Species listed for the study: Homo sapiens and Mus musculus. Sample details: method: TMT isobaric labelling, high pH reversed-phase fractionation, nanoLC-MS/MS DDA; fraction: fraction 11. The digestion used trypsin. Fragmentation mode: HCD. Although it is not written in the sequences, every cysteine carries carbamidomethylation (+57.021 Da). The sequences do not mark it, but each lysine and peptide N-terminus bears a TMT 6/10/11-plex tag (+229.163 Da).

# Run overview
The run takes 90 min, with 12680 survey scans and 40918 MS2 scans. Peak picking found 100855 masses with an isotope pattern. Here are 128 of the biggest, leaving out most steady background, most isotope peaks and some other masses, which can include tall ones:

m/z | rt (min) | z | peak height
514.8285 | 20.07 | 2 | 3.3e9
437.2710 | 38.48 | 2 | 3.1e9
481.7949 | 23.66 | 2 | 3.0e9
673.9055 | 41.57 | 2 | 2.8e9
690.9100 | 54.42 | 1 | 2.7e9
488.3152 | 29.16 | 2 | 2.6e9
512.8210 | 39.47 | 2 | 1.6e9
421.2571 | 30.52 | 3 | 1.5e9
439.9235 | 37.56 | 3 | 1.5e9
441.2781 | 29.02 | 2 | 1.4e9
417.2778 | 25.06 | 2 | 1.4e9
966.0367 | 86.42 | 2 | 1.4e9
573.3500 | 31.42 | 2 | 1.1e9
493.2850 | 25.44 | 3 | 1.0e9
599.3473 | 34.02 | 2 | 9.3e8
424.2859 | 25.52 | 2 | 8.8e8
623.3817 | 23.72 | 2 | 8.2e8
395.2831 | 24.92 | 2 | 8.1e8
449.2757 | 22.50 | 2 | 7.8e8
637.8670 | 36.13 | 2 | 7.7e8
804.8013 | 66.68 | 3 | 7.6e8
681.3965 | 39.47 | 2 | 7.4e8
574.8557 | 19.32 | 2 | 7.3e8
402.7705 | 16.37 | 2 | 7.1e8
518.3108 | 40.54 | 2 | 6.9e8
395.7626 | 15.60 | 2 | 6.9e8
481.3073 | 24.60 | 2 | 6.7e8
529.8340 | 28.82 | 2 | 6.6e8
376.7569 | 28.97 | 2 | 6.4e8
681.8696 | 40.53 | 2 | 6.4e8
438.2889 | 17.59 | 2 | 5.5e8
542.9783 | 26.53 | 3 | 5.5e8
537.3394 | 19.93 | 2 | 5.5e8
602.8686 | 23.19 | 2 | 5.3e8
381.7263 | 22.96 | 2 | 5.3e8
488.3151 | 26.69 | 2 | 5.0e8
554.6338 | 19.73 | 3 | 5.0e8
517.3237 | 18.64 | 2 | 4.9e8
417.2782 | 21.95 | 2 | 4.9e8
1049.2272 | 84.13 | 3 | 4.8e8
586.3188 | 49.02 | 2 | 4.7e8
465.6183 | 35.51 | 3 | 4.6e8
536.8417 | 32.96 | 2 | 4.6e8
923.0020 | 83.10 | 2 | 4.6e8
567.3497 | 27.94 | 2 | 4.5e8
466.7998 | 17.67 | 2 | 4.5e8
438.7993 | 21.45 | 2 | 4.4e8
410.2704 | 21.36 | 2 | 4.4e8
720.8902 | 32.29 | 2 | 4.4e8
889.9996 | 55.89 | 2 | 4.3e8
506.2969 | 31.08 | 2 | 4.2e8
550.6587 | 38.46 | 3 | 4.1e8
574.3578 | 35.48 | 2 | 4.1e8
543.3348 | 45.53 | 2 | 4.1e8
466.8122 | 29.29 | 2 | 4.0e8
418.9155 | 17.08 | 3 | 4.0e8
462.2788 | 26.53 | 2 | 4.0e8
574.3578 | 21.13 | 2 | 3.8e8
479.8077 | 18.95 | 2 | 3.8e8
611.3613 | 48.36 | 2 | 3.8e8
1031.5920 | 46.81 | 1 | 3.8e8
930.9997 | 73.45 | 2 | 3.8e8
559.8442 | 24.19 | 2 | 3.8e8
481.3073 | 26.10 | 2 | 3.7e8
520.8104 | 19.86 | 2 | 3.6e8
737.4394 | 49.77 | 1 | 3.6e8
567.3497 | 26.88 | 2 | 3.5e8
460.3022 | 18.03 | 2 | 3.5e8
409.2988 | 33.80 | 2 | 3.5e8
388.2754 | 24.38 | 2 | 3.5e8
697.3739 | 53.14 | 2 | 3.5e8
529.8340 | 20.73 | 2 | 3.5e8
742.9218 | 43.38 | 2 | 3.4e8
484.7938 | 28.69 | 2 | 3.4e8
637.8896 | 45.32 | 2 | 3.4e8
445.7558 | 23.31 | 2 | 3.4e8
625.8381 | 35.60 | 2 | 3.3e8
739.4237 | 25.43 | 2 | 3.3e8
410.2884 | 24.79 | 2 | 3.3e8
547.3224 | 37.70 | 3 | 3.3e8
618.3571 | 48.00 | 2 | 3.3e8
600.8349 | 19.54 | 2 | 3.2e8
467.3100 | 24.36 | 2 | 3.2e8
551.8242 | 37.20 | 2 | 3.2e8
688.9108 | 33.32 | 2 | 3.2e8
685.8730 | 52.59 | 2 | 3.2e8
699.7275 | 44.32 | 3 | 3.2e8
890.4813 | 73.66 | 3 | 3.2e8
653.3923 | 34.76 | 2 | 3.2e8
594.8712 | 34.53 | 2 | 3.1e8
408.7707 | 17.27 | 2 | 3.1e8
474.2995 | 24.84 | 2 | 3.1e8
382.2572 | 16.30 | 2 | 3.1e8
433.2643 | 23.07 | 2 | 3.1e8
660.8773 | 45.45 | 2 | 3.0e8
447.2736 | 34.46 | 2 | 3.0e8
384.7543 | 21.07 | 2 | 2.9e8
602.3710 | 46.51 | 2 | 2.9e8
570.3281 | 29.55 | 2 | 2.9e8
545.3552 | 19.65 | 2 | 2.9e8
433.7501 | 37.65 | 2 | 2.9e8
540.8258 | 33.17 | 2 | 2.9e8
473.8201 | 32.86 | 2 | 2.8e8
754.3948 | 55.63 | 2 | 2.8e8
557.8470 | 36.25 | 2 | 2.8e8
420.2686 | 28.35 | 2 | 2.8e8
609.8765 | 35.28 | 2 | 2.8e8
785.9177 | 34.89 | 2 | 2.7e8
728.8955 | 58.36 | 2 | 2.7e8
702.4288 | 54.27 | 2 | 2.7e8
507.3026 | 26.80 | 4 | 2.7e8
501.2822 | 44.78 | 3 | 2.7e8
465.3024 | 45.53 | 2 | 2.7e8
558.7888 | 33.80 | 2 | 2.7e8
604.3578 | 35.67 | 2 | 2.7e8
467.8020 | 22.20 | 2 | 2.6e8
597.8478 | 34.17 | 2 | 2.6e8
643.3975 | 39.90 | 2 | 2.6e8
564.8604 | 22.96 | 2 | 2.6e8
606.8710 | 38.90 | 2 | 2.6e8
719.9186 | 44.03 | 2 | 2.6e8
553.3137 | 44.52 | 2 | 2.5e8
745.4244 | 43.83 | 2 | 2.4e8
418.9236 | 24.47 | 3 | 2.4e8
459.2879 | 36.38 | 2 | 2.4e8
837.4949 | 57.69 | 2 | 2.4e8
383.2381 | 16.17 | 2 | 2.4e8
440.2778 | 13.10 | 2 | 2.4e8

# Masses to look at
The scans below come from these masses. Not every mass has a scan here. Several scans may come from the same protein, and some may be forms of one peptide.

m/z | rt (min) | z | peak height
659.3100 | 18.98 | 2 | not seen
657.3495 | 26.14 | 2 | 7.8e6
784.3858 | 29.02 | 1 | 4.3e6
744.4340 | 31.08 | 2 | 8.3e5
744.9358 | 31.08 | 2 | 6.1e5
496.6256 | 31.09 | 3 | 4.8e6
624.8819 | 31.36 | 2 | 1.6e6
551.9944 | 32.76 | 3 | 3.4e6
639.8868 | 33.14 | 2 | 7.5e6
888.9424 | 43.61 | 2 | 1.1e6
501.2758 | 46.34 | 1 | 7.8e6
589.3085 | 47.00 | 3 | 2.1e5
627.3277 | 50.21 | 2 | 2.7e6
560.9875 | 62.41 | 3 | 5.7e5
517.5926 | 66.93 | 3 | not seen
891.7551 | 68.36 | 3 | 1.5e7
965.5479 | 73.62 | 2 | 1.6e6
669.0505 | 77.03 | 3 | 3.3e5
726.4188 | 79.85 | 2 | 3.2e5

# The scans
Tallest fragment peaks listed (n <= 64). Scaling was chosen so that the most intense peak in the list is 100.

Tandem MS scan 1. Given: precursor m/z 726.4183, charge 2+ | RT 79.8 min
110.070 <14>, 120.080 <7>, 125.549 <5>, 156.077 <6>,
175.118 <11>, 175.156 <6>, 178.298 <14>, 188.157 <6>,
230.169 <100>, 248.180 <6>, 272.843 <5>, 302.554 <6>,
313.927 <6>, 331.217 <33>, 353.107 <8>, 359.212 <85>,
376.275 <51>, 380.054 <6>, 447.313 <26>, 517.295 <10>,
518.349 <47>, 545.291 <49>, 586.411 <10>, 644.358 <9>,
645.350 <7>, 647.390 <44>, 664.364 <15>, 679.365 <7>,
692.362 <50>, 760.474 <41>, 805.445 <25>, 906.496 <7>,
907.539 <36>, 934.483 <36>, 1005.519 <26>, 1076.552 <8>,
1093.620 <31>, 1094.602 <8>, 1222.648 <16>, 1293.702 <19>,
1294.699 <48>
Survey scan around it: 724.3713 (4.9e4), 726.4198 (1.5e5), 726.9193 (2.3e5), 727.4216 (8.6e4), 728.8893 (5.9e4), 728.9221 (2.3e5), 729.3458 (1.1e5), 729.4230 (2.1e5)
Best match: EWFLEAAK
Certainty: almost certain
Alternative assignments: nothing close
Peak annotations:
230.169,tag ion
359.212,b1
376.275,y1
692.362,b3
545.291,b2
518.349,y3
647.390,y4
760.474,y5
934.483,b5
907.539,y6
331.217,a1
1093.620,y7
447.313,y2
1005.519,b6
805.445,b4
664.364,a3
517.295,a2
1076.552,b7
120.080,F immonium

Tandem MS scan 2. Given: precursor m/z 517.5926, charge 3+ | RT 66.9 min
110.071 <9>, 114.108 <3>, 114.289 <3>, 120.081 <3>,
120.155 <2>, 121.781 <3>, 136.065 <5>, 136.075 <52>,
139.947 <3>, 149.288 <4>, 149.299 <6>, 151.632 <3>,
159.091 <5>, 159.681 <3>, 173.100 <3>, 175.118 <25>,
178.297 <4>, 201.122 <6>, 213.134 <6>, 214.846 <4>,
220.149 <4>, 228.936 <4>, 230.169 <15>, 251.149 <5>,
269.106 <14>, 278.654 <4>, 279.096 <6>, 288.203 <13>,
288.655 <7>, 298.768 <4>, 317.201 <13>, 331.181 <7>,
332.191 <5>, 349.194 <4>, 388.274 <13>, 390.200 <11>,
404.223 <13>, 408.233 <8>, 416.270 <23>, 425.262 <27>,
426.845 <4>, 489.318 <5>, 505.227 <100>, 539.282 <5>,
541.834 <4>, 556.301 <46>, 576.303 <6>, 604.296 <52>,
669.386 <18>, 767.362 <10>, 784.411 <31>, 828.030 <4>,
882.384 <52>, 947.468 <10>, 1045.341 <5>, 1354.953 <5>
Best match: CDVYDIMHLR
Certainty: almost certain
Alternative assignments: nothing close
Peak annotations:
505.227,b2
136.075,Y immonium
604.296,b3
882.384,b5
556.301,y4
784.411,y6
425.262,y3
175.118,y1
669.386,y5
230.169,tag ion
269.106,int. MH
288.203,y2
390.200,b1
947.468,y7
767.362,b4
110.071,H immonium
408.233,y3-NH3
279.096,int. YD
576.303,a3
213.134,y3(2+)
251.149,int. HL
278.654,y4(2+)

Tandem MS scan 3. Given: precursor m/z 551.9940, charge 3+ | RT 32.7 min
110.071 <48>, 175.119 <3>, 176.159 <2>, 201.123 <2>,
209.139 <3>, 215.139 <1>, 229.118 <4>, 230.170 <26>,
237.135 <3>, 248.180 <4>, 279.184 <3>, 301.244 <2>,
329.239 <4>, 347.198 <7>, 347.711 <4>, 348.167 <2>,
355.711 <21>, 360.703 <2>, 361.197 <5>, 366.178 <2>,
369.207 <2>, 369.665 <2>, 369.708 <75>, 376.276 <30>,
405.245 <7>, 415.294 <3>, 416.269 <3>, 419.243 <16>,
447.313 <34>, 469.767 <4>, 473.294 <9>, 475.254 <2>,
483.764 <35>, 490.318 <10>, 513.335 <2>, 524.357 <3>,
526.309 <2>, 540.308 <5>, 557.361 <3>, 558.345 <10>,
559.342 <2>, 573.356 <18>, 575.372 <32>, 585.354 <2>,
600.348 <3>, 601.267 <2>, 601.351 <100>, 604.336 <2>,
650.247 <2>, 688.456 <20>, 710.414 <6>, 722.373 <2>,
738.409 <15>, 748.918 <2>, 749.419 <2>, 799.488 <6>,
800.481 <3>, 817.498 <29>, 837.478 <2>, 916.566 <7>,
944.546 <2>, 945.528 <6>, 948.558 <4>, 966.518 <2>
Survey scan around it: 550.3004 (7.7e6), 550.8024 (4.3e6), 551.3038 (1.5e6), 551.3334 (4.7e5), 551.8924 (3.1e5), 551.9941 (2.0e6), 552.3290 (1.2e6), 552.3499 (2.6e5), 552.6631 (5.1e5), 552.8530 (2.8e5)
Best match: VSGQHVEIQAK
Certainty: almost certain
Alternative assignments: nothing close
Peak annotations:
601.351,b4
369.708,b5(2+)
110.071,H immonium
483.764,b7(2+)
447.313,y2
575.372,y3
376.276,y1
817.498,y5
230.170,tag ion
688.456,y4
573.356,a4
419.243,b6(2+)
738.409,b5
558.345,y3-NH3
473.294,b3
916.566,y6
799.488,y5-H2O
710.414,a5
540.308,b8(2+)
361.197,b5-NH3(2+)
329.239,b1
229.118,int. VE
557.361,y3-H2O
237.135,int. HV
416.269,b2
209.139,int. HV-CO
348.167,int. HVE-H2O
201.123,int. VE-CO
966.518,b7
360.703,b5-H2O(2+)
366.178,int. HVE
475.254,b7-NH3(2+)
301.244,a1
837.478,b6
604.336,b9(2+)

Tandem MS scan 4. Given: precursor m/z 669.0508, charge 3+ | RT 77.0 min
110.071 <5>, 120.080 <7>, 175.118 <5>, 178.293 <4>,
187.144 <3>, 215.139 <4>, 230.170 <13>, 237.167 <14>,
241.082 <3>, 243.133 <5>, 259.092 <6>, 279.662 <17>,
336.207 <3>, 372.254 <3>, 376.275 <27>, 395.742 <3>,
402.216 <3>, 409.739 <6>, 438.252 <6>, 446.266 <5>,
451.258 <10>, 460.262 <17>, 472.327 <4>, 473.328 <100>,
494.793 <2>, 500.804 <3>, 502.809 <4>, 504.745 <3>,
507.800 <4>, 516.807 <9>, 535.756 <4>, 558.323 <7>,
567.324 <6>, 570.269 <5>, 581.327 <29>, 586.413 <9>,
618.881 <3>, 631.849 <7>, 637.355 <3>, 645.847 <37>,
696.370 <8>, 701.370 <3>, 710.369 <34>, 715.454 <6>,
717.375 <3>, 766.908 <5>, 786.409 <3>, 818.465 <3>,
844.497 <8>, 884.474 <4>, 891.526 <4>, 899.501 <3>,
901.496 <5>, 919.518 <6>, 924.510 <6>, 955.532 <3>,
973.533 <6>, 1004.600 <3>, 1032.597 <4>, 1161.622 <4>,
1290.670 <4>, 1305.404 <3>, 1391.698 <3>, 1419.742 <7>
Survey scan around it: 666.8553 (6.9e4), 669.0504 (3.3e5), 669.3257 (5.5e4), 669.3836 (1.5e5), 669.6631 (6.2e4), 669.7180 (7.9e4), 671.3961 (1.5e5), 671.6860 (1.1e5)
Best match: RGDIFTLEEELPK
Certainty: almost certain
Alternative assignments: nothing close
Peak annotations:
473.328,y2
645.847,b9(2+)
710.369,b10(2+)
581.327,b8(2+)
376.275,y1
279.662,b3(2+)
460.262,b6(2+)
237.167,y2(2+)
230.170,tag ion
451.258,b6-H2O(2+)
586.413,y3
516.807,b7(2+)
844.497,y5
120.080,F immonium
558.323,b3
1419.742,b10
715.454,y4
919.518,b6
259.092,int. EE
409.739,b5(2+)
973.533,y6
766.908,b11(2+)
243.133,int. LE
215.139,int. TL
1032.597,b7
891.526,a6
507.800,b7-H2O(2+)
818.465,b5
955.532,y6-H2O
241.082,int. EE-H2O
187.144,int. TL-CO
336.207,b4(2+)
701.370,b10-H2O(2+)

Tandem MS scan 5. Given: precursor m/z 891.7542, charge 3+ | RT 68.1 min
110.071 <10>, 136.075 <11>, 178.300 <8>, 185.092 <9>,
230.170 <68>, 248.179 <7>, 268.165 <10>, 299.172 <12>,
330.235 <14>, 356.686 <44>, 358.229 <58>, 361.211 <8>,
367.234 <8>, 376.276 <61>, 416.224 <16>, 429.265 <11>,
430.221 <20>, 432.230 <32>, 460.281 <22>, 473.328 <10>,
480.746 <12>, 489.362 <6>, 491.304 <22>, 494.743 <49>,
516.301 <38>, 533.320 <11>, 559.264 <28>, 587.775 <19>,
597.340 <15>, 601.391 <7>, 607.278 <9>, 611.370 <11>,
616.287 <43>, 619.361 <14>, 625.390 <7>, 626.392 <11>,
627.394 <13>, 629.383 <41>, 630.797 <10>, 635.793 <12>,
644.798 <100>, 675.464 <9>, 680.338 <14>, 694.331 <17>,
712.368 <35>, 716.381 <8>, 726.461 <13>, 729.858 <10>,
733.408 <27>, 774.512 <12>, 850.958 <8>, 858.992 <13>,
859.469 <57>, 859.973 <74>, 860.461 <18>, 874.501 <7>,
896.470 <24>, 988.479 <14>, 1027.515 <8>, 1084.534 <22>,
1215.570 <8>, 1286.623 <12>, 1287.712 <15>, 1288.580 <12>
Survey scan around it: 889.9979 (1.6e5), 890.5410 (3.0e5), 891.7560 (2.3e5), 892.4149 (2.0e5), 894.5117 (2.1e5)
Best match: MVHDFEEGGGVAMGMYNQDK
Certainty: almost certain
Alternative assignments: nothing close
Peak annotations:
644.798,b10(2+)
230.170,tag ion
376.276,y1
494.743,b6(2+)
356.686,b4(2+)
616.287,b9(2+)
712.368,b4
559.264,b7(2+)
733.408,y4
896.470,y5
460.281,b2
491.304,y2
1084.534,y7
430.221,b5(2+)
587.775,b8(2+)
694.331,b11(2+)
597.340,b3
619.361,y3
988.479,b6
635.793,b10-H2O(2+)
299.172,b3(2+)
1288.580,b10
136.075,Y immonium
729.858,b12(2+)
110.071,H immonium
607.278,b9-H2O(2+)
1215.570,y8
361.211,b1
1027.515,y6
716.381,y4-NH3

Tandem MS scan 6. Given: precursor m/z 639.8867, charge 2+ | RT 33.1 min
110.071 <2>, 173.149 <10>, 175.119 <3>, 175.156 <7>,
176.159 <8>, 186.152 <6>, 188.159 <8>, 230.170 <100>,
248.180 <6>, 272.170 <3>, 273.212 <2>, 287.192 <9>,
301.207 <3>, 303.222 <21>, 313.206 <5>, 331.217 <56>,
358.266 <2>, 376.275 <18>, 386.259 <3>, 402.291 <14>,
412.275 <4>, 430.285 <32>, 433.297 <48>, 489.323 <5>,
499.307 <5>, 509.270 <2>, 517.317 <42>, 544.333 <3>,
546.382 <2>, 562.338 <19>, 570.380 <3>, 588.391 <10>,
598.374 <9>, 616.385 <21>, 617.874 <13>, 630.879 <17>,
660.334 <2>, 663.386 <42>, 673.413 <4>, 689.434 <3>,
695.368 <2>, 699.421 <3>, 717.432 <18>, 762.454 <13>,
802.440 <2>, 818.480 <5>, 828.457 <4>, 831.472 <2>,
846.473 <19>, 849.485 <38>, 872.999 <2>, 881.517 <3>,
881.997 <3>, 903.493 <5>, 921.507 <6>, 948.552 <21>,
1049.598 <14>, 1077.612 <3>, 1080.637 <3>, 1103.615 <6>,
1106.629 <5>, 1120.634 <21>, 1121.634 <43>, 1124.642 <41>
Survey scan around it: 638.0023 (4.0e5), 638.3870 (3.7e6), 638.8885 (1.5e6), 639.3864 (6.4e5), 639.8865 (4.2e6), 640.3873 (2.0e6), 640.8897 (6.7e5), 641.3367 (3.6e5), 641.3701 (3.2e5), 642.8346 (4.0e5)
Best match: TVSVTEGK
Certainty: almost certain
Alternative assignments: nothing close
Peak annotations:
230.170,tag ion
331.217,b1
433.297,y2
517.317,b3
663.386,y4
849.485,y6
430.285,b2
616.385,b4
948.552,y7
303.222,a1
562.338,y3
846.473,b6
717.432,b5
376.275,y1
630.879,prec-H2O(2+)
402.291,a2
762.454,y5
588.391,a4
598.374,b4-H2O
499.307,b3-H2O
903.493,b7
818.480,a6
489.323,a3
412.275,b2-H2O
828.457,b6-H2O
699.421,b5-H2O
544.333,y3-H2O
689.434,a5
831.472,y6-H2O
358.266,y1-H2O

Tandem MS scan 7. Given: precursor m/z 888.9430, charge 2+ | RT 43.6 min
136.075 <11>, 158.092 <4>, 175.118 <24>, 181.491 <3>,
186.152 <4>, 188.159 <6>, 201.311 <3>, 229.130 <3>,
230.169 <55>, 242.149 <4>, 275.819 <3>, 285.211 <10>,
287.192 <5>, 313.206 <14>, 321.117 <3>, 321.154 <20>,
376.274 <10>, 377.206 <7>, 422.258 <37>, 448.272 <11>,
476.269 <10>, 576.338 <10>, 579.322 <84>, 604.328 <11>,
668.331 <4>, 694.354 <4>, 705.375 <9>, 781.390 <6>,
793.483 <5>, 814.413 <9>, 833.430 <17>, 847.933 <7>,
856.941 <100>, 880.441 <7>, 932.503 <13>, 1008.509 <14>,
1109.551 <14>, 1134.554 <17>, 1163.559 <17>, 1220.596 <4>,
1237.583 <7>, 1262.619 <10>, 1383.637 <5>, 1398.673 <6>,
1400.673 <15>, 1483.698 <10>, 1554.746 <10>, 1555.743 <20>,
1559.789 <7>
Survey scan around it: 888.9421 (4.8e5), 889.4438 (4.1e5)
Best match: M[Oxidation]YQTQVSDAGLYR
Certainty: almost certain
Alternative assignments: nothing close
Peak annotations:
856.941,prec-CH4SO(2+)
579.322,y5
230.169,tag ion
175.118,y1
321.154,y2-NH3
1134.554,b8-CH4SO
833.430,b5-CH4SO
1400.673,y12
1008.509,y9
1109.551,y10
932.503,b6-CH4SO
604.328,b3-CH4SO
136.075,Y immonium
1262.619,b10-CH4SO
476.269,b2-CH4SO
705.375,b4-CH4SO
880.441,y8
377.206,b1
781.390,y7
1383.637,y12-NH3
1220.596,y11-NH3
242.149,int. AGL
694.354,y6
668.331,b3
158.092,y1-NH3

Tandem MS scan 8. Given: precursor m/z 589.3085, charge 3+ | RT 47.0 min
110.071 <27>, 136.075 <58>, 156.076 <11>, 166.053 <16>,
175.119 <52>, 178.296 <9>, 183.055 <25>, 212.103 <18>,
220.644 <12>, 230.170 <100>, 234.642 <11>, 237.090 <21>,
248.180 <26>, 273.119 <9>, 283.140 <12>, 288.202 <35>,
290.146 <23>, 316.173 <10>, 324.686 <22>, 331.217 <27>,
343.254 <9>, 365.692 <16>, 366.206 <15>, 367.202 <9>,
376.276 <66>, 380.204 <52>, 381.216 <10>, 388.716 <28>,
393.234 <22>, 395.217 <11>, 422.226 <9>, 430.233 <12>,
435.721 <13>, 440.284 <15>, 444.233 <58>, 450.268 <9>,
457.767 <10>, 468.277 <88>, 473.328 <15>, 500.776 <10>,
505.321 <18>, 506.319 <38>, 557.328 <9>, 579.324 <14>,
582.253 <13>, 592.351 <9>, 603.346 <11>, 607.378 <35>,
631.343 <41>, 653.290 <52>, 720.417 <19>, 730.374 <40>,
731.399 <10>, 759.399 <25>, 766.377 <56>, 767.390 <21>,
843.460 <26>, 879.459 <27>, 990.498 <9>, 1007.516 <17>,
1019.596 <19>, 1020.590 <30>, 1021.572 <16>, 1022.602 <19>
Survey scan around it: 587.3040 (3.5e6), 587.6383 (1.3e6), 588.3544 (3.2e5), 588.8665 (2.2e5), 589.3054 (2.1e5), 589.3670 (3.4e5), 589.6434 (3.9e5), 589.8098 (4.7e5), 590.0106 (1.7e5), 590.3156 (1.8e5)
Best match: THYQQLLAYEDR
Certainty: almost certain
Alternative assignments: nothing close
Peak annotations:
230.170,tag ion
468.277,b2
444.233,b5(2+)
136.075,Y immonium
766.377,y6
175.119,y1
380.204,b4(2+)
653.290,y5
631.343,b3
730.374,b10-NH3(2+)
110.071,H immonium
331.217,b1
879.459,y7
759.399,b4
290.146,y2
1007.516,y8
440.284,a2
435.721,b5-NH3(2+)
582.253,y4
234.642,b2(2+)
603.346,a3
316.173,b3(2+)
500.776,b6(2+)
990.498,y8-NH3
450.268,b2-H2O
273.119,y2-NH3

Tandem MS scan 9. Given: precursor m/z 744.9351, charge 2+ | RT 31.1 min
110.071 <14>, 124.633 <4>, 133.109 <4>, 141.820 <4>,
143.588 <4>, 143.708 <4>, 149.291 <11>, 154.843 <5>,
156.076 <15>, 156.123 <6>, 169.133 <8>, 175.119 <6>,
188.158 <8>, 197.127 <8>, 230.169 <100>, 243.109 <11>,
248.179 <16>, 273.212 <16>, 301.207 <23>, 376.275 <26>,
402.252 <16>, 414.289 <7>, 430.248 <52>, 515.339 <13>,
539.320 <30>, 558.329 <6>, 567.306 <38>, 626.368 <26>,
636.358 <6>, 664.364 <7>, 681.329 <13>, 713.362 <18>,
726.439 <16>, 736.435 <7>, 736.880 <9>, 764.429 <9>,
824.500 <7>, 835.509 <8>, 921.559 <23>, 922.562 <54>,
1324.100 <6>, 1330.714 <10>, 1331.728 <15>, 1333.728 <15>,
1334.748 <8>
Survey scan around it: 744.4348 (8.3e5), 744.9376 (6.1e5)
Best match: AEHPVVSYK via the M+1 peak
Certainty: almost certain
Alternative assignments: nothing close
Peak annotations:
230.169,tag ion
922.562,y6 iso1
430.248,b2
567.306,b3
626.368,y3
376.275,y1
921.559,y6
301.207,b1
273.212,a1
402.252,a2
110.071,H immonium
824.500,y5
664.364,b4

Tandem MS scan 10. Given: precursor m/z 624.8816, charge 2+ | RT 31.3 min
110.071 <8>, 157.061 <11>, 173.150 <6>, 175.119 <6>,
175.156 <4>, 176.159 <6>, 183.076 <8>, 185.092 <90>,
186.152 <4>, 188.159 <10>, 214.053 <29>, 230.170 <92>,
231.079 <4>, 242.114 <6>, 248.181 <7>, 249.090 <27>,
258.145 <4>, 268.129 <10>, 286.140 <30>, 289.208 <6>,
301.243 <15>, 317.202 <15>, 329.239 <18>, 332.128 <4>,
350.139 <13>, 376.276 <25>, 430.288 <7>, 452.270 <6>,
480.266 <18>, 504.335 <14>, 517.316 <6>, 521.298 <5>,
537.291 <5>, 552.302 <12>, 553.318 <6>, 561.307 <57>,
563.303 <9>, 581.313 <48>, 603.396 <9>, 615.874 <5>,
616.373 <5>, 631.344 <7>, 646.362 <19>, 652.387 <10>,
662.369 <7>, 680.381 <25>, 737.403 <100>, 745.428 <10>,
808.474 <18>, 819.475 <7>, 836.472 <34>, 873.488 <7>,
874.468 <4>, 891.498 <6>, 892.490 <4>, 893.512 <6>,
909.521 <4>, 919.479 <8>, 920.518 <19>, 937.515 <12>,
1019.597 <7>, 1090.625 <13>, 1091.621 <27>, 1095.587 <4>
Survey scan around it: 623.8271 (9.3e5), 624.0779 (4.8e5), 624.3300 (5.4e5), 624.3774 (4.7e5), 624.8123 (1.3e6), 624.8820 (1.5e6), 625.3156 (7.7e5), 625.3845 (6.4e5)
Best match: VTSEVQK
Certainty: almost certain
Alternative assignments: nothing close
Peak annotations:
230.170,tag ion
376.276,y1
920.518,y6
646.362,b4
329.239,b1
301.243,a1
504.335,y2
745.428,b5
819.475,y5
430.288,b2
873.488,b6
517.316,b3
616.373,prec-NH3(2+)
615.874,prec-H2O(2+)

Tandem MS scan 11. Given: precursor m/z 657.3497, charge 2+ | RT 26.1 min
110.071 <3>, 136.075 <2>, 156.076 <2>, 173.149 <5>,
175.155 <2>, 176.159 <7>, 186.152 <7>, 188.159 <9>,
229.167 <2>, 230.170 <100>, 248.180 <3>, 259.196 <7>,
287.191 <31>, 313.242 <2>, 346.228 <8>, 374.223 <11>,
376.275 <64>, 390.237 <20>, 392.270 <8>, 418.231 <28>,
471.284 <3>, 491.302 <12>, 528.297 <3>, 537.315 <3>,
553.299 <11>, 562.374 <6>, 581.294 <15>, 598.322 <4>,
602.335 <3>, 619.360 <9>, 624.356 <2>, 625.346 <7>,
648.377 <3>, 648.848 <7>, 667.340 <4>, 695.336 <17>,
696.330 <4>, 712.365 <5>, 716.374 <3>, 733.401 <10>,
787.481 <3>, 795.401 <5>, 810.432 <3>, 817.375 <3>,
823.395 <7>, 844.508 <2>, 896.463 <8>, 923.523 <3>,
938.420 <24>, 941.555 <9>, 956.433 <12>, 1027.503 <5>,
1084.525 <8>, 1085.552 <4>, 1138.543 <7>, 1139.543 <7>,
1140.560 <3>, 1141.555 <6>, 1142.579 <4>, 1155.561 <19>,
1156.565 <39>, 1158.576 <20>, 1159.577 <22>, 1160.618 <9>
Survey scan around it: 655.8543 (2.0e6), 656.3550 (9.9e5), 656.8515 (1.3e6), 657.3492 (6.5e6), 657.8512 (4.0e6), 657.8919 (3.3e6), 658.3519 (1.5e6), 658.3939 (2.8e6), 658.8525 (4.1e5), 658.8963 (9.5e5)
Against scan 5, this peptide measures about 1359.56 Da lighter. Recurring here: scan 5's y1, y2, y3, y4, y5 and y6.
Best match: GMYNQDK
Certainty: almost certain
Alternative assignments: nothing close
Peak annotations:
230.170,tag ion
376.275,y1
287.191,b1
418.231,b2
938.420,b6
390.237,a2
695.336,b4
581.294,b3
491.302,y2
553.299,a3
733.401,y4
619.360,y3
896.463,y5
823.395,b5
259.196,a1
795.401,a5
1027.503,y6
667.340,a4
602.335,y3-NH3
716.374,y4-NH3
136.075,Y immonium

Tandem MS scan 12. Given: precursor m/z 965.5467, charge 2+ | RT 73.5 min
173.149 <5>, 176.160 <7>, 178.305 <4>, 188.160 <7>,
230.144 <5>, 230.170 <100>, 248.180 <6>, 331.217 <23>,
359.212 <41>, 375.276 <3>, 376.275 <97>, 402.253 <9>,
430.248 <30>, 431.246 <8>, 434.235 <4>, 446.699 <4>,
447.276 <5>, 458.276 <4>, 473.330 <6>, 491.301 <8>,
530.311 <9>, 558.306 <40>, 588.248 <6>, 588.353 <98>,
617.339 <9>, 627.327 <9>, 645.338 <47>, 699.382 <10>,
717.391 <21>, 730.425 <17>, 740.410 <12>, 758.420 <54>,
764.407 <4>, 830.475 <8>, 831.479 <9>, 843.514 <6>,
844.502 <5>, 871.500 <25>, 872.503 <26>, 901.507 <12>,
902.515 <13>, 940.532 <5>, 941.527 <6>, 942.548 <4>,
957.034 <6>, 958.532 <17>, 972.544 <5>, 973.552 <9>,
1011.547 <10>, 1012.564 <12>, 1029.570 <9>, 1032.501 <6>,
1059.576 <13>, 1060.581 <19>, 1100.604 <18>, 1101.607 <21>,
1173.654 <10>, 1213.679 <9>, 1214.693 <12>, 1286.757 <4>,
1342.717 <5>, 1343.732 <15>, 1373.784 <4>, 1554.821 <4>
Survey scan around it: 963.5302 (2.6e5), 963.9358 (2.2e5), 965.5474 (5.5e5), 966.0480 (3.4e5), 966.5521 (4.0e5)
Best match: EAQSLISAAIEPDK
Certainty: almost certain
Alternative assignments: nothing close
Peak annotations:
230.170,tag ion
588.353,y3
376.275,y1
758.420,b5
645.338,b4
359.212,b1
558.306,b3
430.248,b2
872.503,b6 iso1
871.500,b6
331.217,a1
1101.607,b9 iso1
717.391,y4
1100.604,b9
730.425,a5
958.532,b7
902.515,y6 iso1
1059.576,y8
1012.564,b8-NH3
1214.693,b10 iso1
740.410,b5-H2O
901.507,y6
699.382,y4-H2O
1011.547,b8-H2O
530.311,a3
1029.570,b8
627.327,b4-H2O
402.253,a2
617.339,a4
1213.679,b10
830.475,y5
491.301,y2
941.527,b7-NH3
957.034,prec-NH3(2+)
972.544,y7
1342.717,b11
940.532,b7-H2O
1554.821,b13

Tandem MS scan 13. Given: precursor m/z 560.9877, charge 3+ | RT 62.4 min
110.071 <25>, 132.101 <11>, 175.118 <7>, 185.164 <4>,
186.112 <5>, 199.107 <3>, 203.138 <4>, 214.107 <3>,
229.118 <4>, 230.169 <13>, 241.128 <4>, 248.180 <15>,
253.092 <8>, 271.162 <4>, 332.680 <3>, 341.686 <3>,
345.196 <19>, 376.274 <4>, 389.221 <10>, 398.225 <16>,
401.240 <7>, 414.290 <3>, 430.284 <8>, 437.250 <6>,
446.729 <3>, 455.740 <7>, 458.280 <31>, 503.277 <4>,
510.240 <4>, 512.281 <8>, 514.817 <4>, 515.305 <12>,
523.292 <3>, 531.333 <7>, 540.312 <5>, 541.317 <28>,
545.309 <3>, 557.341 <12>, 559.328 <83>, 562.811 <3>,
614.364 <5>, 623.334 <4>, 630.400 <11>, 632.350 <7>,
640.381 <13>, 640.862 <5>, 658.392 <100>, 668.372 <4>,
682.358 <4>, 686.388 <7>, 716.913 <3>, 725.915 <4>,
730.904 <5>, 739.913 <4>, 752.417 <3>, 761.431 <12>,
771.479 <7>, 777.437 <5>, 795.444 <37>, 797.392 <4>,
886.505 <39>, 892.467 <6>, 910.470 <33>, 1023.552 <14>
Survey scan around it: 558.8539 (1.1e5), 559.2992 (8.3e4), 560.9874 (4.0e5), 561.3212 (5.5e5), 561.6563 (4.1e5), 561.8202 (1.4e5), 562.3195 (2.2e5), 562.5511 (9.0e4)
Best match: DLTVLDHTRPTAL
Certainty: almost certain
Alternative assignments: nothing close
Peak annotations:
658.392,b4
559.328,b3
886.505,b6
795.444,y7
910.470,y8
458.280,b2
541.317,b3-H2O
110.071,H immonium
345.196,b1
398.225,y7(2+)
1023.552,b7
640.381,b4-H2O
230.169,tag ion
557.341,y5
630.400,a4
132.101,y1
389.221,y7-H2O(2+)
430.284,a2
512.281,b7(2+)
253.092,int. DH
401.240,y4
455.740,y8(2+)
632.350,b9-NH3(2+)
771.479,b5
531.333,a3
892.467,y8-H2O
730.904,b11-H2O(2+)
540.312,y5-NH3
640.862,b9(2+)
777.437,y7-H2O
229.118,int. LD
503.277,b7-H2O(2+)
739.913,b11(2+)
203.138,y2
510.240,int. DHTR
562.811,b8(2+)
446.729,y8-H2O(2+)
199.107,int. PT

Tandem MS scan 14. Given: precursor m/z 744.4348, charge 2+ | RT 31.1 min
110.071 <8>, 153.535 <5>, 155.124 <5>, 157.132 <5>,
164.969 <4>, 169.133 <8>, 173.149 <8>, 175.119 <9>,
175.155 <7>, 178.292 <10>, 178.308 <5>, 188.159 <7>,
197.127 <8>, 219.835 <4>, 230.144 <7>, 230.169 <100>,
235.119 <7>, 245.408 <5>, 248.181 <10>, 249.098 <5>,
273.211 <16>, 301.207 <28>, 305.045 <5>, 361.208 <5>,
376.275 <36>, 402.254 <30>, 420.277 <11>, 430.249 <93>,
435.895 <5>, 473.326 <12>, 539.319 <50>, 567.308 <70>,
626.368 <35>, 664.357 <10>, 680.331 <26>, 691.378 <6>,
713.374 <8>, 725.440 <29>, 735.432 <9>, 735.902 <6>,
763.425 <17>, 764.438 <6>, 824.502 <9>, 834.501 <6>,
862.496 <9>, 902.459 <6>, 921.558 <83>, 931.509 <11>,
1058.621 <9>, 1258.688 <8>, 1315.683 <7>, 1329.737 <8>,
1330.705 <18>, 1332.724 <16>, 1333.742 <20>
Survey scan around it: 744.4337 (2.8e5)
Best match: AEHPVVSYK
Certainty: almost certain
Alternative assignments: nothing close
Peak annotations:
230.169,tag ion
430.249,b2
921.558,y6
567.308,b3
539.319,a3
376.275,y1
626.368,y3
402.254,a2
725.440,y4
301.207,b1
763.425,b5
273.211,a1
931.509,b7-H2O
664.357,b4
862.496,b6
824.502,y5
735.432,prec-H2O(2+)
1058.621,y7
110.071,H immonium
169.133,int. PV-CO
197.127,int. PV
235.119,int. HP
834.501,a6

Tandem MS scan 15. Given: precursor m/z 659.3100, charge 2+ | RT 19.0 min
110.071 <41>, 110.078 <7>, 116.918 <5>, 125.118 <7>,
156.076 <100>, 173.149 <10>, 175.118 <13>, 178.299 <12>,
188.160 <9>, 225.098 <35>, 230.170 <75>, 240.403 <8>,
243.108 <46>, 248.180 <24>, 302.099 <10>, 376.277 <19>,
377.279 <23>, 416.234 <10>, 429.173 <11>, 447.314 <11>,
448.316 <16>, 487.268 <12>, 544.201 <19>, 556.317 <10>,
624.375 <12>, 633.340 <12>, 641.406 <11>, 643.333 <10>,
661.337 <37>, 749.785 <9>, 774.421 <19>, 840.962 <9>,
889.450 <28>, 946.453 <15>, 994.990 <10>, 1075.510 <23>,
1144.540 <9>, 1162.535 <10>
Best match: GEASSLN[Deamidated]GESH
Certainty: almost certain
Alternative assignments: nothing close
Peak annotations:
156.076,y1
230.170,tag ion
243.108,y2
110.071,H immonium
661.337,b5
225.098,y2-H2O
889.450,b7
1075.510,b9
774.421,b6
544.201,y5
946.453,b8
487.268,b3
633.340,a5
429.173,y4
416.234,b2
643.333,b5-H2O
302.099,int. N[Deamidated]GE
1162.535,b10
1144.540,b10-H2O

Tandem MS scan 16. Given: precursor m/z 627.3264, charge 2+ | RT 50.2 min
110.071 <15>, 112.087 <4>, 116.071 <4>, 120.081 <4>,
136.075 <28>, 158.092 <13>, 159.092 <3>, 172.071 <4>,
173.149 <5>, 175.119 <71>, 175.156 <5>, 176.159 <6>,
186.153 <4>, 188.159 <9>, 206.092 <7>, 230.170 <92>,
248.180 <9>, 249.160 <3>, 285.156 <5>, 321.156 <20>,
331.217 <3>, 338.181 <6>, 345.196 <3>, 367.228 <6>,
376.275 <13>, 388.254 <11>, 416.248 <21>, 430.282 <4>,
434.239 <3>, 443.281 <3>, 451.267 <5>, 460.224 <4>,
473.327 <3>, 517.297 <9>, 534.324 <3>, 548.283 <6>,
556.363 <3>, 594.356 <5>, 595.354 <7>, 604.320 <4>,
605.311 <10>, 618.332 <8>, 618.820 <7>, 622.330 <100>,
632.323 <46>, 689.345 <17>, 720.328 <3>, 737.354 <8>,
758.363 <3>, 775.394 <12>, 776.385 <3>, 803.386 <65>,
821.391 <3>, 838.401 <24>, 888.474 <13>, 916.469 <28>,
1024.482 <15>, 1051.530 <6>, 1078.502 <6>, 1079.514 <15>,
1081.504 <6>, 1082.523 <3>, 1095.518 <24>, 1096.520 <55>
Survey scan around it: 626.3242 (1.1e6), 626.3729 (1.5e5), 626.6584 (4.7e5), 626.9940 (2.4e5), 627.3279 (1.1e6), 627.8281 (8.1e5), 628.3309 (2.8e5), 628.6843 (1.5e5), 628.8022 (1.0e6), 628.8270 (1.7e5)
Best match: WTDGNLYR
Certainty: almost certain
Alternative assignments: nothing close
Peak annotations:
622.330,y5
230.170,tag ion
175.119,y1
803.386,b5
632.323,b3
916.469,b6
136.075,Y immonium
838.401,y7
416.248,b1
321.156,y2-NH3
689.345,b4
888.474,a6
158.092,y1-NH3
775.394,a5
388.254,a1
517.297,b2
737.354,y6
338.181,y2
548.283,y4-NH3
451.267,y3
285.156,int. GNL
172.071,int. GN
112.087,R-NH3 immonium
434.239,y3-NH3
159.092,W immonium
720.328,y6-NH3

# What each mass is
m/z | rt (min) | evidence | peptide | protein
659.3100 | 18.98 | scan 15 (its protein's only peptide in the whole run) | GEASSLN[Deamidated]GESH | Yaf2 (rests on one peptide)
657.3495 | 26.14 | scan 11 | GMYNQDK | Idh1
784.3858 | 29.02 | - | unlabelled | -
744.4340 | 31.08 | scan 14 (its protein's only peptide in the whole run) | AEHPVVSYK | Sema5a (rests on one peptide)
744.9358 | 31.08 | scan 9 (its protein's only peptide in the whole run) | AEHPVVSYK via the M+1 peak | Sema5a (rests on one peptide)
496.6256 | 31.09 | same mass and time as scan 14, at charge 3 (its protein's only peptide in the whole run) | AEHPVVSYK | Sema5a (rests on one peptide)
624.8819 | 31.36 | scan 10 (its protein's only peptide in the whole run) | VTSEVQK | Pola1 (rests on one peptide)
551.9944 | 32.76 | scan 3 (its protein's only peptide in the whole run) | VSGQHVEIQAK | Rgma (rests on one peptide)
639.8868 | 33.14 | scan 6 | TVSVTEGK | Ptgfrn
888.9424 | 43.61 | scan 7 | M[Oxidation]YQTQVSDAGLYR | Ptgfrn
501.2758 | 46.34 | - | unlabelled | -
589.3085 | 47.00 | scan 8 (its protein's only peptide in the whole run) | THYQQLLAYEDR | B3gnt7 (rests on one peptide)
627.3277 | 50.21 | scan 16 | WTDGNLYR | Kdm4b
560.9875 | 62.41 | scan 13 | DLTVLDHTRPTAL | Kdm4b
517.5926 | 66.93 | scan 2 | CDVYDIMHLR | Ndufa9
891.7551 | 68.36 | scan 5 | MVHDFEEGGGVAMGMYNQDK | Idh1
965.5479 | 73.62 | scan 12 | EAQSLISAAIEPDK | Srsf11
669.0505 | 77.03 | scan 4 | RGDIFTLEEELPK | Kdm4b
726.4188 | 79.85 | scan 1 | EWFLEAAK | Gpi

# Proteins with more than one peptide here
- Scans 4, 13 and 16: 3 peptides of Lysine-specific demethylase 4B (Kdm4b, Q91VY5). These scans cover residues 338-350, 975-982 and 1008-1020 of its 1086 residues.
- Scans 5 and 11: 2 peptides of Isocitrate dehydrogenase [NADP] cytoplasmic (Idh1, O88844). These scans cover residues 168-187 of its 414 residues.
- Scans 6 and 7: 2 peptides of Prostaglandin F2 receptor negative regulator (Ptgfrn, Q9WV91). These scans cover residues 286-293 and 642-654 of its 879 residues.